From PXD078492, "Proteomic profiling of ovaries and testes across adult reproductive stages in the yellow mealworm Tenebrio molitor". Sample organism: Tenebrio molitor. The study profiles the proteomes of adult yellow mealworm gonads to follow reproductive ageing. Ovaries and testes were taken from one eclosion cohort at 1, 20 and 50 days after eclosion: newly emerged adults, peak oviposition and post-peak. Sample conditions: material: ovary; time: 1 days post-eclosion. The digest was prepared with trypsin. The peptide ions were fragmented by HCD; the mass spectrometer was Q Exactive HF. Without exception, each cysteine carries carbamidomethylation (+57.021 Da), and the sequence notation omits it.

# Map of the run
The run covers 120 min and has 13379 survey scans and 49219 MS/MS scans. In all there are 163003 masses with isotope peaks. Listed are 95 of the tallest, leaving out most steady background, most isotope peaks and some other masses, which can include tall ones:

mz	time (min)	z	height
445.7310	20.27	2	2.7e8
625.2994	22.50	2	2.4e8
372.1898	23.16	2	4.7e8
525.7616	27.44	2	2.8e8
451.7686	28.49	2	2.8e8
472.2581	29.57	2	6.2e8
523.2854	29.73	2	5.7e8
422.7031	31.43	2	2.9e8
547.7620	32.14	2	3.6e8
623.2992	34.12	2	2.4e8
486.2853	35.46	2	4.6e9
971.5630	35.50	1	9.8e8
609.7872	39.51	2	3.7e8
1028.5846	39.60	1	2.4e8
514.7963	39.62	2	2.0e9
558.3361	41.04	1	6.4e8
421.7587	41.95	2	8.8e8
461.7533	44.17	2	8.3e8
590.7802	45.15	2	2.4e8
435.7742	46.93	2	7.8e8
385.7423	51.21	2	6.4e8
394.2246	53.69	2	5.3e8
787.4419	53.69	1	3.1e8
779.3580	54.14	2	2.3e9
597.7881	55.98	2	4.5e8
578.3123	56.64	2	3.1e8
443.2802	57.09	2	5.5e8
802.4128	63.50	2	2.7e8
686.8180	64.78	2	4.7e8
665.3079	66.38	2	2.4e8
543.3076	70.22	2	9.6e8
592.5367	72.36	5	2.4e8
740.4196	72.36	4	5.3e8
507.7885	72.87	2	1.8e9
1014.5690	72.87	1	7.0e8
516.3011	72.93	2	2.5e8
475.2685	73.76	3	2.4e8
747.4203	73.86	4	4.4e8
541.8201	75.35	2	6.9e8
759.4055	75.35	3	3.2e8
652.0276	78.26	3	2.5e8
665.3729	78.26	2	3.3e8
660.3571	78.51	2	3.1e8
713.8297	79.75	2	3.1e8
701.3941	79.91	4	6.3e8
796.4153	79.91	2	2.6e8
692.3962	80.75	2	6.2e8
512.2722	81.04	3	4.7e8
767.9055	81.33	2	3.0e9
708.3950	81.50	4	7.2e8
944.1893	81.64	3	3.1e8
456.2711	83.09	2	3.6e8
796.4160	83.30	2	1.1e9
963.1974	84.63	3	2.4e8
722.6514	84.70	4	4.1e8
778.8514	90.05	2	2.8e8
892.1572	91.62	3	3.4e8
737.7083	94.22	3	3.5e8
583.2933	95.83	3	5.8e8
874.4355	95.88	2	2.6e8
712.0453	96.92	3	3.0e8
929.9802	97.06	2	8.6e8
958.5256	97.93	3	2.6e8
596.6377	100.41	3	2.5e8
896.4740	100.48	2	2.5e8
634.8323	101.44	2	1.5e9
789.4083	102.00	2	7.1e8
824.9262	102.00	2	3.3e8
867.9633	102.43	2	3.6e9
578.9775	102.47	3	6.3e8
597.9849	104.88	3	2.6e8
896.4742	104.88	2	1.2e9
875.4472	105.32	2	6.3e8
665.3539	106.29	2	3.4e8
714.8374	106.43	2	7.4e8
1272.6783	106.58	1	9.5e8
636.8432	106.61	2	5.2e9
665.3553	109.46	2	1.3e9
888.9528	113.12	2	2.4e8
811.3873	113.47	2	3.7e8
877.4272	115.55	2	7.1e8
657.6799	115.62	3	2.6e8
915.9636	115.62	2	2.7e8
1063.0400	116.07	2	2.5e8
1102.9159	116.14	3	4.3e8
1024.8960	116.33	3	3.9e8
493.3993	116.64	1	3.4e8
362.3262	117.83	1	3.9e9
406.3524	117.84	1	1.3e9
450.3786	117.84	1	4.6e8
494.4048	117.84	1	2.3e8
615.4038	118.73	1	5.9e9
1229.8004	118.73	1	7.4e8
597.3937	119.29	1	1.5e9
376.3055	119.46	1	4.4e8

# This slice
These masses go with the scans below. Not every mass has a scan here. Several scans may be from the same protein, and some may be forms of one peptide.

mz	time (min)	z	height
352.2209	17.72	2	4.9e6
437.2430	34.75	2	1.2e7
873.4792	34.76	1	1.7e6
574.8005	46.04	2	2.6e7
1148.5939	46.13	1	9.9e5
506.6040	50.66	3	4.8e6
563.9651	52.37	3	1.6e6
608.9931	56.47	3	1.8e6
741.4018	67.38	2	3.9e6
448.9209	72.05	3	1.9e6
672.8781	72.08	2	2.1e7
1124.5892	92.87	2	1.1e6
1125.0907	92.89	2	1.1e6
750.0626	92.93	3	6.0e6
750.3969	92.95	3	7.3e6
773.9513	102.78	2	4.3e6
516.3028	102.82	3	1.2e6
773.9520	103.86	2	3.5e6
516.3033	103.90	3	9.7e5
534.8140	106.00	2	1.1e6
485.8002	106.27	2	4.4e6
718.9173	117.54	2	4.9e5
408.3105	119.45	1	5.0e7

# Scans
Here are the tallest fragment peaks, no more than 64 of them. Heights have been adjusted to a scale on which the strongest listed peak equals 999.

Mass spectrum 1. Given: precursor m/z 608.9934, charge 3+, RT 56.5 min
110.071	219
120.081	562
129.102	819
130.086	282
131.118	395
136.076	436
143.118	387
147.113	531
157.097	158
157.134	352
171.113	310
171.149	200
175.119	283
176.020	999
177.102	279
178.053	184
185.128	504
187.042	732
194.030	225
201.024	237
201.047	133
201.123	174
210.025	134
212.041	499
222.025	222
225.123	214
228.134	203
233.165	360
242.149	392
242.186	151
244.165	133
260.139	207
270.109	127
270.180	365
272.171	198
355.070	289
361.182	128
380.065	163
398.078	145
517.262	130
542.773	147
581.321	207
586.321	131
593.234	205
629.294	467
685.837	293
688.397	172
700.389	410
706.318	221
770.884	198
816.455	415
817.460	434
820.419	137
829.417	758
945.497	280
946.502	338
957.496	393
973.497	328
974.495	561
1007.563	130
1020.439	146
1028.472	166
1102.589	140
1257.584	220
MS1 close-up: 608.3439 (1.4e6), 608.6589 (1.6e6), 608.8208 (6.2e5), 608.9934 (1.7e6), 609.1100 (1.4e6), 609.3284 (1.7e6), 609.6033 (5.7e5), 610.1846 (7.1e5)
Peptide: LAVGLIGENQPNEKGER as its M+1 isotope - good
Protein: 3-hydroxyacyl-CoA dehydrogenase type-2 (GEV33_007265, A0A8J6LCI3)
Marked peaks:
110.071	219	unknown
120.081	562	unknown
129.102	819	unknown
130.086	282	unknown
131.118	395	unknown
136.076	436	unknown
143.118	387	unknown
147.113	531	unknown
157.097	158	unknown
157.134	352	a(2)
171.113	310	unknown
171.149	200	unknown
175.119	283	y(1)
176.020	999	unknown
177.102	279	unknown
178.053	184	unknown
185.128	504	b(2)
187.042	732	unknown
194.030	225	unknown
201.024	237	unknown
201.047	133	unknown
201.123	174	unknown
210.025	134	unknown
212.041	499	unknown
222.025	222	unknown
225.123	214	unknown
228.134	203	unknown
233.165	360	unknown
242.149	392	unknown
242.186	151	unknown
244.165	133	unknown
260.139	207	unknown
270.109	127	unknown
270.180	365	unknown
272.171	198	unknown
355.070	289	unknown
361.182	128	y(3)
380.065	163	unknown
398.078	145	unknown
517.262	130	unknown
542.773	147	unknown
581.321	207	unknown
586.321	131	unknown
593.234	205	unknown
629.294	467	y(11)(2+)
685.837	293	y(12)(2+)
688.397	172	unknown
700.389	410	unknown
706.318	221	unknown
770.884	198	y(14)(2+)
816.455	415	unknown
817.460	434	unknown
820.419	137	y(15)(2+)
829.417	758	y(7)
945.497	280	unknown
946.502	338	unknown
957.496	393	unknown
973.497	328	unknown
974.495	561	unknown
1007.563	130	unknown
1020.439	146	unknown
1028.472	166	unknown
1102.589	140	unknown
1257.584	220	y(11)

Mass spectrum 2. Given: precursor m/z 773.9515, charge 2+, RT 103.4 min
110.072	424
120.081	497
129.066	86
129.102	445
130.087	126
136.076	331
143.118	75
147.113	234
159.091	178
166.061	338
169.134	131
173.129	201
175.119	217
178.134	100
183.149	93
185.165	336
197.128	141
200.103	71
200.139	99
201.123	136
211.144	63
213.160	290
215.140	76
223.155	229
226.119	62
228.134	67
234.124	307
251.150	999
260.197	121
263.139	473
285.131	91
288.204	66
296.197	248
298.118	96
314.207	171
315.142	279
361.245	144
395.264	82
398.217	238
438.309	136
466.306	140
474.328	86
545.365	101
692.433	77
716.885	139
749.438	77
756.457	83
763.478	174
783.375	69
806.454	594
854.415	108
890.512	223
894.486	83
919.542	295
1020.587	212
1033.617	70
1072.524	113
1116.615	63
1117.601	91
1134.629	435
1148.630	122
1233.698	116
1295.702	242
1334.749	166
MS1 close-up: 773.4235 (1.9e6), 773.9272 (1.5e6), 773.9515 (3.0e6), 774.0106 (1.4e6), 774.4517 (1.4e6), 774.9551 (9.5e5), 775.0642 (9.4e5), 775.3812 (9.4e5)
Peptide: VITVNTIGTFNVIR - firm
Protein: 3-hydroxyacyl-CoA dehydrogenase type-2 (GEV33_007265, A0A8J6LCI3)
Marked peaks:
110.072	424	unknown
120.081	497	F immonium
129.066	86	unknown
129.102	445	unknown
130.087	126	unknown
136.076	331	unknown
143.118	75	unknown
147.113	234	unknown
159.091	178	unknown
166.061	338	unknown
169.134	131	unknown
173.129	201	unknown
175.119	217	y(1)
178.134	100	unknown
183.149	93	unknown
185.165	336	a(2)
197.128	141	unknown
200.103	71	unknown
200.139	99	unknown
201.123	136	unknown
211.144	63	unknown
213.160	290	b(2)
215.140	76	unknown
223.155	229	unknown
226.119	62	unknown
228.134	67	unknown
234.124	307	unknown
251.150	999	unknown
260.197	121	unknown
263.139	473	unknown
285.131	91	unknown
288.204	66	y(2)
296.197	248	b(3)-H2O
298.118	96	unknown
314.207	171	b(3)
315.142	279	unknown
361.245	144	unknown
395.264	82	b(4)-H2O
398.217	238	unknown
438.309	136	unknown
466.306	140	unknown
474.328	86	unknown
545.365	101	unknown
692.433	77	unknown
716.885	139	unknown
749.438	77	y(6)
756.457	83	unknown
763.478	174	unknown
783.375	69	unknown
806.454	594	y(7)
854.415	108	unknown
890.512	223	unknown
894.486	83	unknown
919.542	295	y(8)
1020.587	212	y(9)
1033.617	70	unknown
1072.524	113	unknown
1116.615	63	y(10)-H2O
1117.601	91	y(10)-NH3
1134.629	435	y(10)
1148.630	122	unknown
1233.698	116	y(11)
1295.702	242	unknown
1334.749	166	y(12)
Likely also present: LHFDNGVAFALTLK, 2+, precursor 773.43. Ions: y(1) 147.11, b(2) 251.15, y(2) 260.20, y(3) 361.25, b(3) 398.22, y(4) 474.33, y(5) 545.37, y(6) 692.43, y(7) 763.48, b(7) 783.38, b(8) 854.42, b(10) 1072.52, y(11) 1148.63, y(12) 1295.70

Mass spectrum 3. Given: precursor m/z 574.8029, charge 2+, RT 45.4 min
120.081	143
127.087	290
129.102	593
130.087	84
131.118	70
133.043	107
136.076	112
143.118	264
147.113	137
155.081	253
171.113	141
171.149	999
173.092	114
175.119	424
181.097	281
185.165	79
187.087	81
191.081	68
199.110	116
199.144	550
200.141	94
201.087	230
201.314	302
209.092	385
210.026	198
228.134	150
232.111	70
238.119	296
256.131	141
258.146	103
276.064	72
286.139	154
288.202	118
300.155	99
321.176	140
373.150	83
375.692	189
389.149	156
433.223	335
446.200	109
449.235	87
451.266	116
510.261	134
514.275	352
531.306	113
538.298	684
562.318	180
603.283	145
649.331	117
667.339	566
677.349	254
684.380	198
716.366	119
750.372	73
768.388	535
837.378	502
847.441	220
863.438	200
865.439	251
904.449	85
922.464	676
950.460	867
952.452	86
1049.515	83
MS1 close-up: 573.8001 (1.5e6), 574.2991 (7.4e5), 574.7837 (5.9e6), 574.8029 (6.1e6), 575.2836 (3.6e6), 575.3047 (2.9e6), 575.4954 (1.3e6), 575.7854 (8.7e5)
Peptide: VVLCDLQSSK - firm
Protein: 3-hydroxyacyl-CoA dehydrogenase type-2 (GEV33_007265, A0A8J6LCI3)
Marked peaks:
120.081	143	unknown
127.087	290	unknown
129.102	593	y(1)-H2O
130.087	84	y(1)-NH3
131.118	70	unknown
133.043	107	C(cam) immonium
136.076	112	unknown
143.118	264	unknown
147.113	137	y(1)
155.081	253	unknown
171.113	141	unknown
171.149	999	a(2)
173.092	114	unknown
175.119	424	unknown
181.097	281	unknown
185.165	79	unknown
187.087	81	unknown
191.081	68	unknown
199.110	116	unknown
199.144	550	b(2)
200.141	94	unknown
201.087	230	unknown
201.314	302	unknown
209.092	385	unknown
210.026	198	unknown
228.134	150	unknown
232.111	70	unknown
238.119	296	unknown
256.131	141	unknown
258.146	103	unknown
276.064	72	unknown
286.139	154	unknown
288.202	118	unknown
300.155	99	unknown
321.176	140	y(3)
373.150	83	unknown
375.692	189	unknown
389.149	156	LCD internal
433.223	335	unknown
446.200	109	unknown
449.235	87	y(4)
451.266	116	unknown
510.261	134	unknown
514.275	352	unknown
531.306	113	unknown
538.298	684	unknown
562.318	180	y(5)
603.283	145	unknown
649.331	117	unknown
667.339	566	unknown
677.349	254	y(6)
684.380	198	unknown
716.366	119	unknown
750.372	73	unknown
768.388	535	unknown
837.378	502	y(7)
847.441	220	unknown
863.438	200	unknown
865.439	251	unknown
904.449	85	unknown
922.464	676	unknown
950.460	867	y(8)
952.452	86	unknown
1049.515	83	unknown

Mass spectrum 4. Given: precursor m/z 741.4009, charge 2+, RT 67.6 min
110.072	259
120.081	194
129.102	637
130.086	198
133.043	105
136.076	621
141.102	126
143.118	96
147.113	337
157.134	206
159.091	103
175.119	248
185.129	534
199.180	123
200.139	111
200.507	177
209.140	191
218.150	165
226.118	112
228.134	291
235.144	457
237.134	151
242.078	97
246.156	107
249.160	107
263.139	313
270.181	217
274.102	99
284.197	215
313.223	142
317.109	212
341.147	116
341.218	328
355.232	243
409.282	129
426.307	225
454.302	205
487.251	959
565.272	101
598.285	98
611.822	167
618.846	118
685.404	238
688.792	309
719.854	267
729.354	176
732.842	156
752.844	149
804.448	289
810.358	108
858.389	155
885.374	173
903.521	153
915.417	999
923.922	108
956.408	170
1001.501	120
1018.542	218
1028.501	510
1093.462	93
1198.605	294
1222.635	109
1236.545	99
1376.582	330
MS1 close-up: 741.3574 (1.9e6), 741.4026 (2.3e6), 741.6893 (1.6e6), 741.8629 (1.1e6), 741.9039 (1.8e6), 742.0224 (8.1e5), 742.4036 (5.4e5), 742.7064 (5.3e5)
Peptide: LAVGLIGENQPNEK - firm
Protein: 3-hydroxyacyl-CoA dehydrogenase type-2 (GEV33_007265, A0A8J6LCI3)
Marked peaks:
110.072	259	unknown
120.081	194	unknown
129.102	637	y(1)-H2O
130.086	198	y(1)-NH3
133.043	105	unknown
136.076	621	unknown
141.102	126	unknown
143.118	96	unknown
147.113	337	y(1)
157.134	206	a(2)
159.091	103	unknown
175.119	248	unknown
185.129	534	b(2)
199.180	123	unknown
200.139	111	unknown
200.507	177	unknown
209.140	191	unknown
218.150	165	unknown
226.118	112	unknown
228.134	291	AVG internal
235.144	457	unknown
237.134	151	unknown
242.078	97	unknown
246.156	107	unknown
249.160	107	unknown
263.139	313	unknown
270.181	217	VGL internal
274.102	99	unknown
284.197	215	b(3)
313.223	142	a(4)
317.109	212	unknown
341.147	116	PNE internal
341.218	328	b(4)
355.232	243	unknown
409.282	129	unknown
426.307	225	a(5)
454.302	205	b(5)
487.251	959	y(4)
565.272	101	unknown
598.285	98	y(5)-NH3
611.822	167	unknown
618.846	118	unknown
685.404	238	unknown
688.792	309	unknown
719.854	267	unknown
729.354	176	y(6)
732.842	156	unknown
752.844	149	unknown
804.448	289	unknown
810.358	108	unknown
858.389	155	y(7)
885.374	173	unknown
903.521	153	unknown
915.417	999	y(8)
923.922	108	unknown
956.408	170	unknown
1001.501	120	unknown
1018.542	218	unknown
1028.501	510	y(9)
1093.462	93	unknown
1198.605	294	y(11)
1222.635	109	unknown
1236.545	99	unknown
1376.582	330	unknown

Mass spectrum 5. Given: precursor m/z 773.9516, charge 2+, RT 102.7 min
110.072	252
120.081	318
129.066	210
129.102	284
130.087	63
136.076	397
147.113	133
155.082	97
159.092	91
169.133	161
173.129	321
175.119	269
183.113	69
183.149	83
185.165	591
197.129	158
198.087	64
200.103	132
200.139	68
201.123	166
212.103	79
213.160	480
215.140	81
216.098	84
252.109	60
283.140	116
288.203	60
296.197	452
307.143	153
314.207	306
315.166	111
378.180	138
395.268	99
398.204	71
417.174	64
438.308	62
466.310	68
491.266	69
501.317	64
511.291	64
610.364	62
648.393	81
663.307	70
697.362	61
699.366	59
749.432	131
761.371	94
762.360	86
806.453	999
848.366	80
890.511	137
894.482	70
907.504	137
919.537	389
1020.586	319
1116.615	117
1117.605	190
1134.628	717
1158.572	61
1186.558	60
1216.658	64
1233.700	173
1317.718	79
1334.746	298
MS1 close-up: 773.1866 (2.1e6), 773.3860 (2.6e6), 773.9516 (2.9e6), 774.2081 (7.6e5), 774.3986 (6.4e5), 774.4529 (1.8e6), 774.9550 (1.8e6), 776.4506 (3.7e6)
The same precursor as scan 2. The peaks in common include that scan's y(2), y(6), y(7), y(8), y(9), y(10), y(11) and y(12).
Peptide: VITVNTIGTFNVIR - firm
Protein: 3-hydroxyacyl-CoA dehydrogenase type-2 (GEV33_007265, A0A8J6LCI3)
Marked peaks:
110.072	252	unknown
120.081	318	F immonium
129.066	210	unknown
129.102	284	unknown
130.087	63	unknown
136.076	397	unknown
147.113	133	unknown
155.082	97	unknown
159.092	91	unknown
169.133	161	unknown
173.129	321	TV-CO internal
175.119	269	y(1)
183.113	69	TV-H2O internal
183.149	83	unknown
185.165	591	a(2)
197.129	158	IT-H2O internal
198.087	64	NT-H2O internal
200.103	132	unknown
200.139	68	unknown
201.123	166	TV internal
212.103	79	unknown
213.160	480	b(2)
215.140	81	IT internal
216.098	84	NT internal
252.109	60	unknown
283.140	116	unknown
288.203	60	y(2)
296.197	452	b(3)-H2O
307.143	153	unknown
314.207	306	b(3)
315.166	111	TVN internal
378.180	138	unknown
395.268	99	b(4)-H2O
398.204	71	unknown
417.174	64	unknown
438.308	62	unknown
466.310	68	unknown
491.266	69	unknown
501.317	64	y(4)
511.291	64	unknown
610.364	62	unknown
648.393	81	unknown
663.307	70	unknown
697.362	61	unknown
699.366	59	unknown
749.432	131	y(6)
761.371	94	unknown
762.360	86	unknown
806.453	999	y(7)
848.366	80	unknown
890.511	137	unknown
894.482	70	unknown
907.504	137	unknown
919.537	389	y(8)
1020.586	319	y(9)
1116.615	117	y(10)-H2O
1117.605	190	y(10)-NH3
1134.628	717	y(10)
1158.572	61	unknown
1186.558	60	unknown
1216.658	64	unknown
1233.700	173	y(11)
1317.718	79	y(12)-NH3
1334.746	298	y(12)

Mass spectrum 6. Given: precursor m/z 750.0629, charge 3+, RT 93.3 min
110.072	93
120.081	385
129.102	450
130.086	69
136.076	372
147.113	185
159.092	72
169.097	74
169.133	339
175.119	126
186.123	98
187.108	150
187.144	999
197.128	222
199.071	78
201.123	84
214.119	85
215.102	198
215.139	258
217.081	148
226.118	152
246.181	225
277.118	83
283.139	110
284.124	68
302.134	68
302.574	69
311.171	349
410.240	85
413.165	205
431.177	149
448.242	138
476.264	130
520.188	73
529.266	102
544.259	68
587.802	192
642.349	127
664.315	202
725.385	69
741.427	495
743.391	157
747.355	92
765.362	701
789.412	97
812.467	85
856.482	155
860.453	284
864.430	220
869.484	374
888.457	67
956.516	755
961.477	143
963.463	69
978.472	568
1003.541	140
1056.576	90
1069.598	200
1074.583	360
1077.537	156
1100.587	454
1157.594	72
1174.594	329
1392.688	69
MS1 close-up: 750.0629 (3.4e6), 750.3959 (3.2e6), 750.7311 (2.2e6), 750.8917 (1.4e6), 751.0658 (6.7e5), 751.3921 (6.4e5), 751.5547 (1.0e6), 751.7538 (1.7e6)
Peptide: TIGEDKVIFAPVNVTSESDVK - firm
Protein: 3-hydroxyacyl-CoA dehydrogenase type-2 (GEV33_007265, A0A8J6LCI3)
Marked peaks:
110.072	93	unknown
120.081	385	F immonium
129.102	450	y(1)-H2O
130.086	69	y(1)-NH3
136.076	372	unknown
147.113	185	y(1)
159.092	72	unknown
169.097	74	AP internal
169.133	339	unknown
175.119	126	unknown
186.123	98	VN-CO internal
187.108	150	DV-CO internal
187.144	999	a(2)
197.128	222	b(2)-H2O
199.071	78	SE-H2O internal
201.123	84	VT internal
214.119	85	VN internal
215.102	198	DV internal
215.139	258	b(2)
217.081	148	SE internal
226.118	152	unknown
246.181	225	y(2)
277.118	83	unknown
283.139	110	unknown
284.124	68	SDV-H2O internal
302.134	68	SDV internal
302.574	69	unknown
311.171	349	PVN internal
410.240	85	PVNV internal
413.165	205	unknown
431.177	149	ESDV internal
448.242	138	y(4)
476.264	130	unknown
520.188	73	unknown
529.266	102	unknown
544.259	68	unknown
587.802	192	y(11)(2+)
642.349	127	unknown
664.315	202	y(6)
725.385	69	b(7)-H2O
741.427	495	unknown
743.391	157	b(7)
747.355	92	y(7)-H2O
765.362	701	y(7)
789.412	97	unknown
812.467	85	unknown
856.482	155	b(8)
860.453	284	unknown
864.430	220	y(8)
869.484	374	unknown
888.457	67	unknown
956.516	755	unknown
961.477	143	unknown
963.463	69	unknown
978.472	568	y(9)
1003.541	140	b(9)
1056.576	90	b(10)-H2O
1069.598	200	unknown
1074.583	360	b(10)
1077.537	156	y(10)
1100.587	454	unknown
1157.594	72	unknown
1174.594	329	y(11)
1392.688	69	y(13)

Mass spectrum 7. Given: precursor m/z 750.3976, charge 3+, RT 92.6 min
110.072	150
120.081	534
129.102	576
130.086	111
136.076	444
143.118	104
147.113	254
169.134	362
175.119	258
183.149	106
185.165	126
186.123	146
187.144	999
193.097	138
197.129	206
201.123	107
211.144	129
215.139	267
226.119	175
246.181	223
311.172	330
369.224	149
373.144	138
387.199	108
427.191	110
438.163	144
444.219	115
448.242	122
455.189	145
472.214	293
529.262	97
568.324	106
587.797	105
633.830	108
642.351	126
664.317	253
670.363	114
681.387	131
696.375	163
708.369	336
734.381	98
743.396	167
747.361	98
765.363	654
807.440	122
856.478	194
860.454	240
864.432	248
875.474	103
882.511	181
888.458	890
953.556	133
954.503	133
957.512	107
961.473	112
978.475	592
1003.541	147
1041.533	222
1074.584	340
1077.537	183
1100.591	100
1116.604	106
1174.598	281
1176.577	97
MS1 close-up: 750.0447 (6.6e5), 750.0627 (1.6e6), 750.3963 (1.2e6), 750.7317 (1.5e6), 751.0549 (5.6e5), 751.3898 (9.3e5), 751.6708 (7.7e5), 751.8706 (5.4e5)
Peptide: TIGEDKVIFAPVNVTSESDVK as its M+1 isotope - firm
Protein: 3-hydroxyacyl-CoA dehydrogenase type-2 (GEV33_007265, A0A8J6LCI3)
Marked peaks:
110.072	150	unknown
120.081	534	F immonium
129.102	576	y(1)-H2O
130.086	111	y(1)-NH3
136.076	444	unknown
143.118	104	unknown
147.113	254	y(1)
169.134	362	unknown
175.119	258	unknown
183.149	106	unknown
185.165	126	unknown
186.123	146	unknown
187.144	999	a(2)
193.097	138	unknown
197.129	206	b(2)-H2O
201.123	107	VT internal
211.144	129	unknown
215.139	267	b(2)
226.119	175	unknown
246.181	223	y(2)
311.172	330	PVN internal
369.224	149	unknown
373.144	138	unknown
387.199	108	unknown
427.191	110	unknown
438.163	144	unknown
444.219	115	unknown
448.242	122	y(4)
455.189	145	unknown
472.214	293	unknown
529.262	97	unknown
568.324	106	unknown
587.797	105	y(11)(2+)
633.830	108	unknown
642.351	126	unknown
664.317	253	y(6)
670.363	114	unknown
681.387	131	unknown
696.375	163	unknown
708.369	336	unknown
734.381	98	unknown
743.396	167	b(7)
747.361	98	y(7)-H2O
765.363	654	y(7)
807.440	122	unknown
856.478	194	b(8)
860.454	240	unknown
864.432	248	y(8)
875.474	103	unknown
882.511	181	unknown
888.458	890	unknown
953.556	133	unknown
954.503	133	unknown
957.512	107	unknown
961.473	112	unknown
978.475	592	y(9)
1003.541	147	b(9)
1041.533	222	unknown
1074.584	340	b(10)
1077.537	183	y(10)
1100.591	100	unknown
1116.604	106	unknown
1174.598	281	y(11)
1176.577	97	unknown

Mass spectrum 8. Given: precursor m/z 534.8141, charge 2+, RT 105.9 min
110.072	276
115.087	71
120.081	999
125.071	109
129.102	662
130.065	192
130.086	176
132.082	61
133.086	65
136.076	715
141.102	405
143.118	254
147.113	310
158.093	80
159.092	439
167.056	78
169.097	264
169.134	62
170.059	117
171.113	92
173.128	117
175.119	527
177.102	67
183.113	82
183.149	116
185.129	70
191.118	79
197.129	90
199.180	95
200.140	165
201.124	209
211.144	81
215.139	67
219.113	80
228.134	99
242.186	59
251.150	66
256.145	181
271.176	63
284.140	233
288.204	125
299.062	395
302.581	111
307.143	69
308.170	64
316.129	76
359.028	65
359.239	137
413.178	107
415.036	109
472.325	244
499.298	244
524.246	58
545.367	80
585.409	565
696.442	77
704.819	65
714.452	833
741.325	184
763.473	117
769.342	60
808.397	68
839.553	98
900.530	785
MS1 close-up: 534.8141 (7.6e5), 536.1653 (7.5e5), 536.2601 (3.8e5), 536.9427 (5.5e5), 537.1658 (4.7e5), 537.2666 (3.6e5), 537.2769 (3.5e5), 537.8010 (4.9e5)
Peptide: APWELLALR - firm
Protein: Tyrosine--tRNA ligase (GEV33_012940, A0A8J6H865)
Marked peaks:
110.072	276	unknown
115.087	71	unknown
120.081	999	unknown
125.071	109	unknown
129.102	662	unknown
130.065	192	unknown
130.086	176	unknown
132.082	61	unknown
133.086	65	unknown
136.076	715	unknown
141.102	405	a(2)
143.118	254	unknown
147.113	310	unknown
158.093	80	y(1)-NH3
159.092	439	W immonium
167.056	78	unknown
169.097	264	b(2)
169.134	62	unknown
170.059	117	unknown
171.113	92	unknown
173.128	117	unknown
175.119	527	y(1)
177.102	67	unknown
183.113	82	unknown
183.149	116	unknown
185.129	70	unknown
191.118	79	unknown
197.129	90	unknown
199.180	95	unknown
200.140	165	unknown
201.124	209	unknown
211.144	81	unknown
215.139	67	unknown
219.113	80	unknown
228.134	99	unknown
242.186	59	unknown
251.150	66	unknown
256.145	181	unknown
271.176	63	y(2)-NH3
284.140	233	unknown
288.204	125	y(2)
299.062	395	unknown
302.581	111	unknown
307.143	69	unknown
308.170	64	unknown
316.129	76	unknown
359.028	65	unknown
359.239	137	y(3)
413.178	107	unknown
415.036	109	unknown
472.325	244	y(4)
499.298	244	y(8)(2+)
524.246	58	unknown
545.367	80	unknown
585.409	565	y(5)
696.442	77	y(6)-H2O
704.819	65	unknown
714.452	833	y(6)
741.325	184	unknown
763.473	117	unknown
769.342	60	unknown
808.397	68	unknown
839.553	98	unknown
900.530	785	y(7)

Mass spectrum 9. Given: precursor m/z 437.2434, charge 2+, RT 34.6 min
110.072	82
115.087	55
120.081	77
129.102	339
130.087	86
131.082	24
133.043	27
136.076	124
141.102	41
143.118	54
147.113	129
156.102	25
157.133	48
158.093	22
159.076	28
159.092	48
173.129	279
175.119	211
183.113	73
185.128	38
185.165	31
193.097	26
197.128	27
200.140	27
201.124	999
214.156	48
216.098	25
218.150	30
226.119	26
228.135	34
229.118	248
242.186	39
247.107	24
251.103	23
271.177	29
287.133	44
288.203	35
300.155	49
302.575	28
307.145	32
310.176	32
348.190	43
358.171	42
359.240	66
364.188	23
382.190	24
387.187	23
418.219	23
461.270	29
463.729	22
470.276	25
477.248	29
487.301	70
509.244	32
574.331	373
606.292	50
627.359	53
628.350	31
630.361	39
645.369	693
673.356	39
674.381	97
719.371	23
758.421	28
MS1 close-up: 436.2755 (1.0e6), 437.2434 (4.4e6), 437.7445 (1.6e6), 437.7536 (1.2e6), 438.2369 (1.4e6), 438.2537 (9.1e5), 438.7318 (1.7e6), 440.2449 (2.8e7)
Peptide: DLASQAIR - firm
Protein: 3-hydroxyacyl-CoA dehydrogenase type-2 (GEV33_007265, A0A8J6LCI3)
Marked peaks:
110.072	82	unknown
115.087	55	unknown
120.081	77	unknown
129.102	339	unknown
130.087	86	unknown
131.082	24	AS-CO internal
133.043	27	unknown
136.076	124	unknown
141.102	41	unknown
143.118	54	unknown
147.113	129	unknown
156.102	25	unknown
157.133	48	LA-CO internal
158.093	22	y(1)-NH3
159.076	28	AS internal
159.092	48	unknown
173.129	279	unknown
175.119	211	y(1)
183.113	73	unknown
185.128	38	LA internal
185.165	31	unknown
193.097	26	unknown
197.128	27	unknown
200.140	27	unknown
201.124	999	a(2)
214.156	48	unknown
216.098	25	SQ internal
218.150	30	unknown
226.119	26	unknown
228.135	34	unknown
229.118	248	b(2)
242.186	39	unknown
247.107	24	unknown
251.103	23	unknown
271.177	29	y(2)-NH3
287.133	44	ASQ internal
288.203	35	y(2)
300.155	49	b(3)
302.575	28	unknown
307.145	32	unknown
310.176	32	unknown
348.190	43	unknown
358.171	42	ASQA internal
359.240	66	y(3)
364.188	23	unknown
382.190	24	unknown
387.187	23	b(4)
418.219	23	unknown
461.270	29	unknown
463.729	22	unknown
470.276	25	y(4)-NH3
477.248	29	unknown
487.301	70	y(4)
509.244	32	unknown
574.331	373	y(5)
606.292	50	unknown
627.359	53	y(6)-H2O
628.350	31	unknown
630.361	39	unknown
645.369	693	y(6)
673.356	39	unknown
674.381	97	unknown
719.371	23	unknown
758.421	28	unknown

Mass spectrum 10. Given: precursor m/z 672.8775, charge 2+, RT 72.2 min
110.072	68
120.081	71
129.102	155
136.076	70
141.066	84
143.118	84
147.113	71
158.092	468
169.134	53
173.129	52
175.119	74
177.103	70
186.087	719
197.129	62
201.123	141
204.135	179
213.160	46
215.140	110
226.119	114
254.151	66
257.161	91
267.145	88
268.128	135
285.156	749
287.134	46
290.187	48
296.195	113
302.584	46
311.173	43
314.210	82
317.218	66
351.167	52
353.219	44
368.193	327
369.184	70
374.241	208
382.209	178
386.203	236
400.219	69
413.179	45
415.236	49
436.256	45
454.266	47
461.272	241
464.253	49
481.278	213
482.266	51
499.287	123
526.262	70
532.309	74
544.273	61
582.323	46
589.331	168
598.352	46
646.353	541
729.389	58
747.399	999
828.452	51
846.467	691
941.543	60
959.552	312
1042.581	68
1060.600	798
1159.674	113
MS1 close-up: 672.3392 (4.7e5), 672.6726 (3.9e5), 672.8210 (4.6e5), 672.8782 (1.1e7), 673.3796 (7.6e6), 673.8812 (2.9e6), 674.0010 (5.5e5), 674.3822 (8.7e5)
Peptide: NAVTLVTGGASGLGK - firm
Protein: 3-hydroxyacyl-CoA dehydrogenase type-2 (GEV33_007265, A0A8J6LCI3)
Marked peaks:
110.072	68	unknown
120.081	71	unknown
129.102	155	y(1)-H2O
136.076	70	unknown
141.066	84	unknown
143.118	84	unknown
147.113	71	y(1)
158.092	468	a(2)
169.134	53	unknown
173.129	52	VT-CO internal
175.119	74	unknown
177.103	70	unknown
186.087	719	b(2)
197.129	62	TL-H2O internal
201.123	141	VT internal
204.135	179	y(2)
213.160	46	LV internal
215.140	110	TL internal
226.119	114	unknown
254.151	66	unknown
257.161	91	a(3)
267.145	88	b(3)-H2O
268.128	135	b(3)-NH3
285.156	749	b(3)
287.134	46	TGGA internal
290.187	48	unknown
296.195	113	VTL-H2O internal
302.584	46	unknown
311.173	43	unknown
314.210	82	VTL internal
317.218	66	y(3)
351.167	52	unknown
353.219	44	unknown
368.193	327	b(4)-H2O
369.184	70	unknown
374.241	208	y(4)
382.209	178	unknown
386.203	236	b(4)
400.219	69	unknown
413.179	45	unknown
415.236	49	unknown
436.256	45	unknown
454.266	47	unknown
461.272	241	y(5)
464.253	49	unknown
481.278	213	b(5)-H2O
482.266	51	b(5)-NH3
499.287	123	b(5)
526.262	70	unknown
532.309	74	y(6)
544.273	61	unknown
582.323	46	unknown
589.331	168	y(7)
598.352	46	b(6)
646.353	541	y(8)
729.389	58	y(9)-H2O
747.399	999	y(9)
828.452	51	y(10)-H2O
846.467	691	y(10)
941.543	60	y(11)-H2O
959.552	312	y(11)
1042.581	68	y(12)-H2O
1060.600	798	y(12)
1159.674	113	y(13)

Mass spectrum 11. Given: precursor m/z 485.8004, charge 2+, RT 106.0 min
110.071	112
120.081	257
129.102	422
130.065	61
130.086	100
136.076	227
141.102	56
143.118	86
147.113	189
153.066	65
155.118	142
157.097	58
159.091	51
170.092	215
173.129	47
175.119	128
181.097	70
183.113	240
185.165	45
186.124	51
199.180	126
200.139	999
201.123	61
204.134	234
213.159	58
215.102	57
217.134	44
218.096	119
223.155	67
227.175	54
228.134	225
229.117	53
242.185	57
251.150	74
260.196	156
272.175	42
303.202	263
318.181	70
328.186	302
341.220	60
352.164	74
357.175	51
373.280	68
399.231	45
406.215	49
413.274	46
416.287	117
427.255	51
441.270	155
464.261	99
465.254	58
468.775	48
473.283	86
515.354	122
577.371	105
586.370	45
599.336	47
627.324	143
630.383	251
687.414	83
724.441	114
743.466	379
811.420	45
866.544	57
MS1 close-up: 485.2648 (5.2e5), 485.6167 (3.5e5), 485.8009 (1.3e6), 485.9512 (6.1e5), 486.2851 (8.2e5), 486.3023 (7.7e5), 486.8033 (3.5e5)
Peptide: NLLDVLVGK - firm
Protein: DRBM domain-containing protein (GEV33_008445, A0A8J6H935)
Marked peaks:
110.071	112	unknown
120.081	257	unknown
129.102	422	y(1)-H2O
130.065	61	unknown
130.086	100	y(1)-NH3
136.076	227	unknown
141.102	56	unknown
143.118	86	unknown
147.113	189	y(1)
153.066	65	unknown
155.118	142	unknown
157.097	58	unknown
159.091	51	unknown
170.092	215	unknown
173.129	47	unknown
175.119	128	unknown
181.097	70	unknown
183.113	240	unknown
185.165	45	unknown
186.124	51	y(2)-H2O
199.180	126	unknown
200.139	999	a(2)
201.123	61	unknown
204.134	234	y(2)
213.159	58	unknown
215.102	57	unknown
217.134	44	unknown
218.096	119	unknown
223.155	67	unknown
227.175	54	unknown
228.134	225	b(2)
229.117	53	unknown
242.185	57	unknown
251.150	74	unknown
260.196	156	unknown
272.175	42	unknown
303.202	263	y(3)
318.181	70	unknown
328.186	302	LDV internal
341.220	60	b(3)
352.164	74	unknown
357.175	51	unknown
373.280	68	unknown
399.231	45	unknown
406.215	49	unknown
413.274	46	unknown
416.287	117	y(4)
427.255	51	DVLV internal
441.270	155	LLDV internal
464.261	99	unknown
465.254	58	unknown
468.775	48	unknown
473.283	86	unknown
515.354	122	y(5)
577.371	105	unknown
586.370	45	unknown
599.336	47	unknown
627.324	143	unknown
630.383	251	y(6)
687.414	83	unknown
724.441	114	unknown
743.466	379	y(7)
811.420	45	unknown
866.544	57	unknown

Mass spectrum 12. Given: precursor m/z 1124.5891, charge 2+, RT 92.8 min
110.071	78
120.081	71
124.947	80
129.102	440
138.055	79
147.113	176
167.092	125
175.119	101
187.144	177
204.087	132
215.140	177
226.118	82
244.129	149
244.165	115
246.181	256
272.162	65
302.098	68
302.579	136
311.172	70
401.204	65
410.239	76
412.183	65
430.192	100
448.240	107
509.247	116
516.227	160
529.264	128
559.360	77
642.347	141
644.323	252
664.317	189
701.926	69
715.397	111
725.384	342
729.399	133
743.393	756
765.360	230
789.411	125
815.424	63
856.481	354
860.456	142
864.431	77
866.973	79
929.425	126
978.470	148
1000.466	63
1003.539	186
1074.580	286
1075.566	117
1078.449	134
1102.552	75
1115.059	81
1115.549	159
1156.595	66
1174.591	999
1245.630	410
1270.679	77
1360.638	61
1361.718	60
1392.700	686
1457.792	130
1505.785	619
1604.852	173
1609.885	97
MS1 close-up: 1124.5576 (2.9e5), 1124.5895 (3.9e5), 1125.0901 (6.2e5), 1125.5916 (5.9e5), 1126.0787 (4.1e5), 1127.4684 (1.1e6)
Same neutral mass as scan 6, at another charge. The peaks in common include that scan's y(2), y(4), y(6), y(7), y(8), y(9), y(11) and y(13).
Peptide: TIGEDKVIFAPVNVTSESDVK - firm
Protein: 3-hydroxyacyl-CoA dehydrogenase type-2 (GEV33_007265, A0A8J6LCI3)
Marked peaks:
110.071	78	unknown
120.081	71	F immonium
124.947	80	unknown
129.102	440	y(1)-H2O
138.055	79	unknown
147.113	176	y(1)
167.092	125	unknown
175.119	101	unknown
187.144	177	a(2)
204.087	132	unknown
215.140	177	b(2)
226.118	82	unknown
244.129	149	DK internal
244.165	115	a(3)
246.181	256	y(2)
272.162	65	b(3)
302.098	68	GED internal
302.579	136	unknown
311.172	70	PVN internal
401.204	65	b(4)
410.239	76	PVNV internal
412.183	65	unknown
430.192	100	GEDK internal
448.240	107	y(4)
509.247	116	unknown
516.227	160	b(5)
529.264	128	unknown
559.360	77	unknown
642.347	141	unknown
644.323	252	b(6)
664.317	189	y(6)
701.926	69	unknown
715.397	111	a(7)
725.384	342	b(7)-H2O
729.399	133	unknown
743.393	756	b(7)
765.360	230	y(7)
789.411	125	unknown
815.424	63	unknown
856.481	354	b(8)
860.456	142	unknown
864.431	77	y(8)
866.973	79	y(16)(2+)
929.425	126	unknown
978.470	148	y(9)
1000.466	63	unknown
1003.539	186	b(9)
1074.580	286	b(10)
1075.566	117	unknown
1078.449	134	unknown
1102.552	75	unknown
1115.059	81	unknown
1115.549	159	unknown
1156.595	66	y(11)-H2O
1174.591	999	y(11)
1245.630	410	y(12)
1270.679	77	unknown
1360.638	61	unknown
1361.718	60	unknown
1392.700	686	y(13)
1457.792	130	unknown
1505.785	619	y(14)
1604.852	173	y(15)
1609.885	97	unknown

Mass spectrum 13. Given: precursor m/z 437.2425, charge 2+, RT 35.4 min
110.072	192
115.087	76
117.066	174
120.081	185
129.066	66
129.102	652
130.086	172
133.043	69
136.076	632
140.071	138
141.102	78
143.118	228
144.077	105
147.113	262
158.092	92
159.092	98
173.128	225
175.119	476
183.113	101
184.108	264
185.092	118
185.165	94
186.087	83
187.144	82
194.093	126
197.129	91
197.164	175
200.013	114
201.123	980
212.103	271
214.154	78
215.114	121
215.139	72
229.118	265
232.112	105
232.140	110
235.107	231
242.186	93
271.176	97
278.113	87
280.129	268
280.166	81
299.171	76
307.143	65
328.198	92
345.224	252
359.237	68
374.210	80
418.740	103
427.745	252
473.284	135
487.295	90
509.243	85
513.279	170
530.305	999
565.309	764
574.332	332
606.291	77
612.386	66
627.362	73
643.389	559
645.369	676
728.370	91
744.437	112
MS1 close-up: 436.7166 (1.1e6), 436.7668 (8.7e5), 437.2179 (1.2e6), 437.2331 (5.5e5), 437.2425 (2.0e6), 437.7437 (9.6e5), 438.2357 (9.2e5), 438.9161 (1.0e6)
The same precursor as scan 9. The peaks in common include scan 9's b(2), y(1), y(3), y(4), y(5) and y(6).
Peptide: DLASQAIR - firm
Protein: 3-hydroxyacyl-CoA dehydrogenase type-2 (GEV33_007265, A0A8J6LCI3)
Marked peaks:
110.072	192	unknown
115.087	76	unknown
117.066	174	unknown
120.081	185	unknown
129.066	66	unknown
129.102	652	unknown
130.086	172	unknown
133.043	69	unknown
136.076	632	unknown
140.071	138	unknown
141.102	78	unknown
143.118	228	unknown
144.077	105	unknown
147.113	262	unknown
158.092	92	y(1)-NH3
159.092	98	unknown
173.128	225	unknown
175.119	476	y(1)
183.113	101	unknown
184.108	264	unknown
185.092	118	unknown
185.165	94	unknown
186.087	83	unknown
187.144	82	unknown
194.093	126	unknown
197.129	91	unknown
197.164	175	unknown
200.013	114	unknown
201.123	980	a(2)
212.103	271	unknown
214.154	78	unknown
215.114	121	unknown
215.139	72	unknown
229.118	265	b(2)
232.112	105	unknown
232.140	110	unknown
235.107	231	unknown
242.186	93	unknown
271.176	97	y(2)-NH3
278.113	87	unknown
280.129	268	unknown
280.166	81	unknown
299.171	76	unknown
307.143	65	unknown
328.198	92	unknown
345.224	252	unknown
359.237	68	y(3)
374.210	80	unknown
418.740	103	unknown
427.745	252	unknown
473.284	135	unknown
487.295	90	y(4)
509.243	85	unknown
513.279	170	unknown
530.305	999	unknown
565.309	764	unknown
574.332	332	y(5)
606.291	77	unknown
612.386	66	unknown
627.362	73	y(6)-H2O
643.389	559	unknown
645.369	676	y(6)
728.370	91	unknown
744.437	112	unknown

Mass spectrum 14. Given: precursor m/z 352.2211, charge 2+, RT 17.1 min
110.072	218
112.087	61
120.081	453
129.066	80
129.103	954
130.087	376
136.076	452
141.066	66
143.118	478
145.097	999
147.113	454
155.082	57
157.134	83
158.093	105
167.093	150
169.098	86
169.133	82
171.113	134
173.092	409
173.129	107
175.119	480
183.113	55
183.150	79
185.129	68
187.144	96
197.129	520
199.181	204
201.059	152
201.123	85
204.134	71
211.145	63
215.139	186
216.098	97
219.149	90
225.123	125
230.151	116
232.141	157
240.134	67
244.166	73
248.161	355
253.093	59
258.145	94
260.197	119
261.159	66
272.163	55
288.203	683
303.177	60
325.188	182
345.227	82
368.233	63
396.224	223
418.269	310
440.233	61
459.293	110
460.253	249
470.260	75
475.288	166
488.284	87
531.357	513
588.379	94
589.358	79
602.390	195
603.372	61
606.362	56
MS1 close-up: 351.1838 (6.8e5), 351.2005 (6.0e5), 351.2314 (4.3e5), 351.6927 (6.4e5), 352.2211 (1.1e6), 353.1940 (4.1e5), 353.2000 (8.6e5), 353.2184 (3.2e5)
Peptide: TALGLTK - good
Protein: 3-hydroxyacyl-CoA dehydrogenase type-2 (GEV33_007265, A0A8J6LCI3)
Marked peaks:
110.072	218	unknown
112.087	61	unknown
120.081	453	unknown
129.066	80	unknown
129.103	954	y(1)-H2O
130.087	376	y(1)-NH3
136.076	452	unknown
141.066	66	unknown
143.118	478	unknown
145.097	999	a(2)
147.113	454	y(1)
155.082	57	b(2)-H2O
157.134	83	unknown
158.093	105	unknown
167.093	150	unknown
169.098	86	unknown
169.133	82	unknown
171.113	134	unknown
173.092	409	b(2)
173.129	107	unknown
175.119	480	unknown
183.113	55	unknown
183.150	79	unknown
185.129	68	unknown
187.144	96	unknown
197.129	520	unknown
199.181	204	unknown
201.059	152	unknown
201.123	85	y(4)-NH3(2+)
204.134	71	unknown
211.145	63	unknown
215.139	186	unknown
216.098	97	unknown
219.149	90	unknown
225.123	125	unknown
230.151	116	y(2)-H2O
232.141	157	unknown
240.134	67	unknown
244.166	73	unknown
248.161	355	y(2)
253.093	59	unknown
258.145	94	unknown
260.197	119	unknown
261.159	66	unknown
272.163	55	GLT internal
288.203	683	unknown
303.177	60	unknown
325.188	182	b(4)-H2O
345.227	82	unknown
368.233	63	unknown
396.224	223	unknown
418.269	310	y(4)
440.233	61	unknown
459.293	110	unknown
460.253	249	unknown
470.260	75	unknown
475.288	166	unknown
488.284	87	unknown
531.357	513	y(5)
588.379	94	unknown
589.358	79	unknown
602.390	195	y(6)
603.372	61	unknown
606.362	56	unknown

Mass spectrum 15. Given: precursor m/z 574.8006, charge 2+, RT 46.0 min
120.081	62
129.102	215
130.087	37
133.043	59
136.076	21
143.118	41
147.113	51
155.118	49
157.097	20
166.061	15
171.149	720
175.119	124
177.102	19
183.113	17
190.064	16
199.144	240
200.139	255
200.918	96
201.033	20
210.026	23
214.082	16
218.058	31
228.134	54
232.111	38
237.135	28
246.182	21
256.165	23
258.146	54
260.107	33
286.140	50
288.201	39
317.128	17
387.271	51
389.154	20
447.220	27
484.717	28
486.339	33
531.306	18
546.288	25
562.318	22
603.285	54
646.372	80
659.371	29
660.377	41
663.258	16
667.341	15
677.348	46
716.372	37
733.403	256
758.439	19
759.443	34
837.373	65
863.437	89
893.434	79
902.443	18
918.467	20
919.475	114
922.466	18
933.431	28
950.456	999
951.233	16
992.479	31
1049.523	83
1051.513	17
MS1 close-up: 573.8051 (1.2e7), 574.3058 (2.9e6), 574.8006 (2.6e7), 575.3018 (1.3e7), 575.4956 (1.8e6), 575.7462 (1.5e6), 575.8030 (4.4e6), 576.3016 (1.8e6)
The same precursor as scan 3. The peaks in common include that scan's b(2), y(1), y(5), y(6), y(7) and y(8).
Peptide: VVLCDLQSSK - firm
Protein: 3-hydroxyacyl-CoA dehydrogenase type-2 (GEV33_007265, A0A8J6LCI3)
Marked peaks:
120.081	62	unknown
129.102	215	y(1)-H2O
130.087	37	y(1)-NH3
133.043	59	C(cam) immonium
136.076	21	unknown
143.118	41	unknown
147.113	51	y(1)
155.118	49	unknown
157.097	20	unknown
166.061	15	unknown
171.149	720	a(2)
175.119	124	unknown
177.102	19	unknown
183.113	17	unknown
190.064	16	unknown
199.144	240	b(2)
200.139	255	unknown
200.918	96	unknown
201.033	20	unknown
210.026	23	unknown
214.082	16	unknown
218.058	31	unknown
228.134	54	unknown
232.111	38	unknown
237.135	28	unknown
246.182	21	unknown
256.165	23	unknown
258.146	54	unknown
260.107	33	unknown
286.140	50	unknown
288.201	39	unknown
317.128	17	unknown
387.271	51	unknown
389.154	20	unknown
447.220	27	unknown
484.717	28	unknown
486.339	33	unknown
531.306	18	unknown
546.288	25	unknown
562.318	22	y(5)
603.285	54	unknown
646.372	80	unknown
659.371	29	unknown
660.377	41	unknown
663.258	16	unknown
667.341	15	unknown
677.348	46	y(6)
716.372	37	unknown
733.403	256	unknown
758.439	19	unknown
759.443	34	unknown
837.373	65	y(7)
863.437	89	unknown
893.434	79	unknown
902.443	18	unknown
918.467	20	unknown
919.475	114	unknown
922.466	18	unknown
933.431	28	y(8)-NH3
950.456	999	y(8)
951.233	16	unknown
992.479	31	unknown
1049.523	83	y(9)
1051.513	17	unknown

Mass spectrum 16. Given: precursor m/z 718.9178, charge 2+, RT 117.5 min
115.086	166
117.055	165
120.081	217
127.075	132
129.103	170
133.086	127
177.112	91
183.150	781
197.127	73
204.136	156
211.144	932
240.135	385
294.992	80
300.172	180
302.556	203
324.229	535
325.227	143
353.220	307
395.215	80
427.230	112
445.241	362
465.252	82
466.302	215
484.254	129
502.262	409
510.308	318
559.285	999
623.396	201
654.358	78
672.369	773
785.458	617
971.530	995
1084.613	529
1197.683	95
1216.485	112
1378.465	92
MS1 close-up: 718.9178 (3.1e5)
Peptide: no peptide assigned

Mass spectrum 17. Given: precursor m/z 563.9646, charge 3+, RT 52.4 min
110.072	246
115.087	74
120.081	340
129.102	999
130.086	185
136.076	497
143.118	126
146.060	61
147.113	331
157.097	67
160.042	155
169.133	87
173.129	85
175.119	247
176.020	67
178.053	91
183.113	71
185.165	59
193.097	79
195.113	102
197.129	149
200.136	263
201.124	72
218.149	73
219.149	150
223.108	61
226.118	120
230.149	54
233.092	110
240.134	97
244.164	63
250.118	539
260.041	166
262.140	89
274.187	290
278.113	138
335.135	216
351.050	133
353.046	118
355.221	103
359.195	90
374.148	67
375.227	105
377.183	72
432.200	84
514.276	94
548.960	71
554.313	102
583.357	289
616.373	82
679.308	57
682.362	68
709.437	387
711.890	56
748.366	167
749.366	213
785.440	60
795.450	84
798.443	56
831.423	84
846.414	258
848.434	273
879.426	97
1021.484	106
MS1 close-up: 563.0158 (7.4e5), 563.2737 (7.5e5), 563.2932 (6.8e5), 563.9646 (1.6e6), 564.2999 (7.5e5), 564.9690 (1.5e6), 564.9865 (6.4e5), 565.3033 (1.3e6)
Peptide: KVEDELKPSCLDVR as its M+2 isotope - fair
Protein: Tyrosine--tRNA ligase (GEV33_012940, A0A8J6H865), if the peptide is right
Marked peaks:
110.072	246	unknown
115.087	74	unknown
120.081	340	unknown
129.102	999	unknown
130.086	185	unknown
136.076	497	unknown
143.118	126	unknown
146.060	61	unknown
147.113	331	unknown
157.097	67	unknown
160.042	155	unknown
169.133	87	unknown
173.129	85	unknown
175.119	247	y(1)
176.020	67	unknown
178.053	91	unknown
183.113	71	unknown
185.165	59	unknown
193.097	79	unknown
195.113	102	y(3)(2+)
197.129	149	unknown
200.136	263	unknown
201.124	72	unknown
218.149	73	unknown
219.149	150	unknown
223.108	61	unknown
226.118	120	unknown
230.149	54	unknown
233.092	110	unknown
240.134	97	unknown
244.164	63	unknown
250.118	539	unknown
260.041	166	unknown
262.140	89	unknown
274.187	290	y(2)
278.113	138	unknown
335.135	216	unknown
351.050	133	unknown
353.046	118	unknown
355.221	103	unknown
359.195	90	unknown
374.148	67	unknown
375.227	105	unknown
377.183	72	unknown
432.200	84	unknown
514.276	94	unknown
548.960	71	unknown
554.313	102	unknown
583.357	289	unknown
616.373	82	unknown
679.308	57	unknown
682.362	68	unknown
709.437	387	unknown
711.890	56	unknown
748.366	167	unknown
749.366	213	y(6)
785.440	60	unknown
795.450	84	unknown
798.443	56	unknown
831.423	84	unknown
846.414	258	y(7)
848.434	273	unknown
879.426	97	unknown
1021.484	106	unknown

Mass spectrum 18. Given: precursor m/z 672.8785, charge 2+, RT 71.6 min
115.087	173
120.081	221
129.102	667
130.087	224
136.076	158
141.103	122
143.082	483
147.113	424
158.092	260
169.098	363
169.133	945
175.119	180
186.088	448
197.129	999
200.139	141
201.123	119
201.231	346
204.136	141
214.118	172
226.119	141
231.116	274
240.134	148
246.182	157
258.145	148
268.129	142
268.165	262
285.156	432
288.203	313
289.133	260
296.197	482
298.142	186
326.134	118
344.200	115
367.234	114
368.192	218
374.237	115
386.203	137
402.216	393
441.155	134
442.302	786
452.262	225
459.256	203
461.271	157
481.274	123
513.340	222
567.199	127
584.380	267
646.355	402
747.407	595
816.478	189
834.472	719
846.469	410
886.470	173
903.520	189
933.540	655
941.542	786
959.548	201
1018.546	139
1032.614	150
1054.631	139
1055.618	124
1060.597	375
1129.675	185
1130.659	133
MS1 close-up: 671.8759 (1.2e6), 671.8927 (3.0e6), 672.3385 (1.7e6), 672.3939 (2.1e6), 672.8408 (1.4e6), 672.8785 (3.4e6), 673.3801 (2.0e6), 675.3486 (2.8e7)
The same precursor as scan 10. Recurring here: that scan's y(2), y(4), y(5), y(8), y(9), y(10), y(11) and y(12).
Peptide: NAVTLVTGGASGLGK - firm
Protein: 3-hydroxyacyl-CoA dehydrogenase type-2 (GEV33_007265, A0A8J6LCI3)
Marked peaks:
115.087	173	unknown
120.081	221	unknown
129.102	667	y(1)-H2O
130.087	224	y(1)-NH3
136.076	158	unknown
141.103	122	unknown
143.082	483	unknown
147.113	424	y(1)
158.092	260	a(2)
169.098	363	unknown
169.133	945	unknown
175.119	180	unknown
186.088	448	b(2)
197.129	999	unknown
200.139	141	unknown
201.123	119	unknown
201.231	346	unknown
204.136	141	y(2)
214.118	172	unknown
226.119	141	unknown
231.116	274	unknown
240.134	148	VTG-H2O internal
246.182	157	unknown
258.145	148	VTG internal
268.129	142	b(3)-NH3
268.165	262	unknown
285.156	432	b(3)
288.203	313	unknown
289.133	260	unknown
296.197	482	unknown
298.142	186	unknown
326.134	118	unknown
344.200	115	unknown
367.234	114	unknown
368.192	218	b(4)-H2O
374.237	115	y(4)
386.203	137	b(4)
402.216	393	unknown
441.155	134	unknown
442.302	786	unknown
452.262	225	unknown
459.256	203	unknown
461.271	157	y(5)
481.274	123	b(5)-H2O
513.340	222	unknown
567.199	127	unknown
584.380	267	unknown
646.355	402	y(8)
747.407	595	y(9)
816.478	189	unknown
834.472	719	unknown
846.469	410	y(10)
886.470	173	unknown
903.520	189	unknown
933.540	655	unknown
941.542	786	y(11)-H2O
959.548	201	y(11)
1018.546	139	unknown
1032.614	150	unknown
1054.631	139	unknown
1055.618	124	unknown
1060.597	375	y(12)
1129.675	185	unknown
1130.659	133	unknown

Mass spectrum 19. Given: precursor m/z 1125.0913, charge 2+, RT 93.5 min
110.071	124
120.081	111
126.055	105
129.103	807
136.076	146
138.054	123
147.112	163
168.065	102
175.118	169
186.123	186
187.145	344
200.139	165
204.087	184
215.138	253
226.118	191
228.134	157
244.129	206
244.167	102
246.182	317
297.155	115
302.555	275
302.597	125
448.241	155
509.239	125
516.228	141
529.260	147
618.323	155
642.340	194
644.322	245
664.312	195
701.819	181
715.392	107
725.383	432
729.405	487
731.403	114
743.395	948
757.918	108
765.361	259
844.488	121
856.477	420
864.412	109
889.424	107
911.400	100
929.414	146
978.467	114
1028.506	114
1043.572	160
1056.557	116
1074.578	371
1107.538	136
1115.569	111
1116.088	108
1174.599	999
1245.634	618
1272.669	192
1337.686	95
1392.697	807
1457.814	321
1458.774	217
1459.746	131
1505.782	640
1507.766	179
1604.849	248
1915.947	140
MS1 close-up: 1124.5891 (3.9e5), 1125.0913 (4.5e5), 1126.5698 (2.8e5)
Peptide: TIGEDKVIFAPVNVTSESDVK as its M+1 isotope - firm
Protein: 3-hydroxyacyl-CoA dehydrogenase type-2 (GEV33_007265, A0A8J6LCI3)
Marked peaks:
110.071	124	unknown
120.081	111	F immonium
126.055	105	unknown
129.103	807	y(1)-H2O
136.076	146	unknown
138.054	123	unknown
147.112	163	y(1)
168.065	102	unknown
175.118	169	unknown
186.123	186	unknown
187.145	344	a(2)
200.139	165	unknown
204.087	184	unknown
215.138	253	b(2)
226.118	191	unknown
228.134	157	unknown
244.129	206	DK internal
244.167	102	a(3)
246.182	317	y(2)
297.155	115	unknown
302.555	275	unknown
302.597	125	unknown
448.241	155	y(4)
509.239	125	unknown
516.228	141	b(5)
529.260	147	unknown
618.323	155	unknown
642.340	194	unknown
644.322	245	b(6)
664.312	195	y(6)
701.819	181	unknown
715.392	107	a(7)
725.383	432	b(7)-H2O
729.405	487	unknown
731.403	114	unknown
743.395	948	b(7)
757.918	108	unknown
765.361	259	y(7)
844.488	121	unknown
856.477	420	b(8)
864.412	109	unknown
889.424	107	unknown
911.400	100	unknown
929.414	146	unknown
978.467	114	y(9)
1028.506	114	unknown
1043.572	160	unknown
1056.557	116	b(10)-H2O
1074.578	371	b(10)
1107.538	136	unknown
1115.569	111	parent-H2O(2+)
1116.088	108	unknown
1174.599	999	y(11)
1245.634	618	y(12)
1272.669	192	unknown
1337.686	95	unknown
1392.697	807	y(13)
1457.814	321	unknown
1458.774	217	unknown
1459.746	131	unknown
1505.782	640	y(14)
1507.766	179	unknown
1604.849	248	y(15)
1915.947	140	unknown

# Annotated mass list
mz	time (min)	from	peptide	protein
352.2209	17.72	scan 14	TALGLTK	3-hydroxyacyl-CoA dehydrogenase type-2 (A0A8J6LCI3)
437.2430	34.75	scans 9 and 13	DLASQAIR	3-hydroxyacyl-CoA dehydrogenase type-2 (A0A8J6LCI3)
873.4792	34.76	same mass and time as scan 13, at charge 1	DLASQAIR	3-hydroxyacyl-CoA dehydrogenase type-2 (A0A8J6LCI3)
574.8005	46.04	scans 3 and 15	VVLCDLQSSK	3-hydroxyacyl-CoA dehydrogenase type-2 (A0A8J6LCI3)
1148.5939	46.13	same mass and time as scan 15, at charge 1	VVLCDLQSSK	3-hydroxyacyl-CoA dehydrogenase type-2 (A0A8J6LCI3)
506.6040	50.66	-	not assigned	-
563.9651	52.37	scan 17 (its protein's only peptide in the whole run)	KVEDELKPSCLDVR as its M+2 isotope (uncertain)	Tyrosine--tRNA ligase (A0A8J6H865), if the peptide is right (rests on one peptide)
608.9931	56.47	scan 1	LAVGLIGENQPNEKGER as its M+1 isotope	3-hydroxyacyl-CoA dehydrogenase type-2 (A0A8J6LCI3)
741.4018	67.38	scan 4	LAVGLIGENQPNEK	3-hydroxyacyl-CoA dehydrogenase type-2 (A0A8J6LCI3)
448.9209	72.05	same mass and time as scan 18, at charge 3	NAVTLVTGGASGLGK	3-hydroxyacyl-CoA dehydrogenase type-2 (A0A8J6LCI3)
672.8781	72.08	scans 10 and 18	NAVTLVTGGASGLGK	3-hydroxyacyl-CoA dehydrogenase type-2 (A0A8J6LCI3)
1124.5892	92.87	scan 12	TIGEDKVIFAPVNVTSESDVK	3-hydroxyacyl-CoA dehydrogenase type-2 (A0A8J6LCI3)
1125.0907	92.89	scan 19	TIGEDKVIFAPVNVTSESDVK as its M+1 isotope	3-hydroxyacyl-CoA dehydrogenase type-2 (A0A8J6LCI3)
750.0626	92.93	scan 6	TIGEDKVIFAPVNVTSESDVK	3-hydroxyacyl-CoA dehydrogenase type-2 (A0A8J6LCI3)
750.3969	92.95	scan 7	TIGEDKVIFAPVNVTSESDVK as its M+1 isotope	3-hydroxyacyl-CoA dehydrogenase type-2 (A0A8J6LCI3)
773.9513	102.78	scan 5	VITVNTIGTFNVIR	3-hydroxyacyl-CoA dehydrogenase type-2 (A0A8J6LCI3)
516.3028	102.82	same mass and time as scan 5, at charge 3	VITVNTIGTFNVIR	3-hydroxyacyl-CoA dehydrogenase type-2 (A0A8J6LCI3)
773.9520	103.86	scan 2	VITVNTIGTFNVIR	3-hydroxyacyl-CoA dehydrogenase type-2 (A0A8J6LCI3)
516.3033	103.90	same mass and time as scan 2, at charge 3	VITVNTIGTFNVIR	3-hydroxyacyl-CoA dehydrogenase type-2 (A0A8J6LCI3)
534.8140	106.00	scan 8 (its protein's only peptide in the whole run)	APWELLALR	Tyrosine--tRNA ligase (A0A8J6H865) (rests on one peptide)
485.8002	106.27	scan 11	NLLDVLVGK	DRBM domain-containing protein (A0A8J6H935)
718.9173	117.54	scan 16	not assigned	-
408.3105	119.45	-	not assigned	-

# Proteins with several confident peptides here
- Scans 1, 2, 3, 4, 5, 6, 7, 9, 10, 12, 13, 14, 15, 18 and 19: 8 peptides of 3-hydroxyacyl-CoA dehydrogenase type-2 (GEV33_007265, A0A8J6LCI3). These scans cover residues 4-18, 31-40, 47-74, 112-142 and 180-187 of its 256 residues.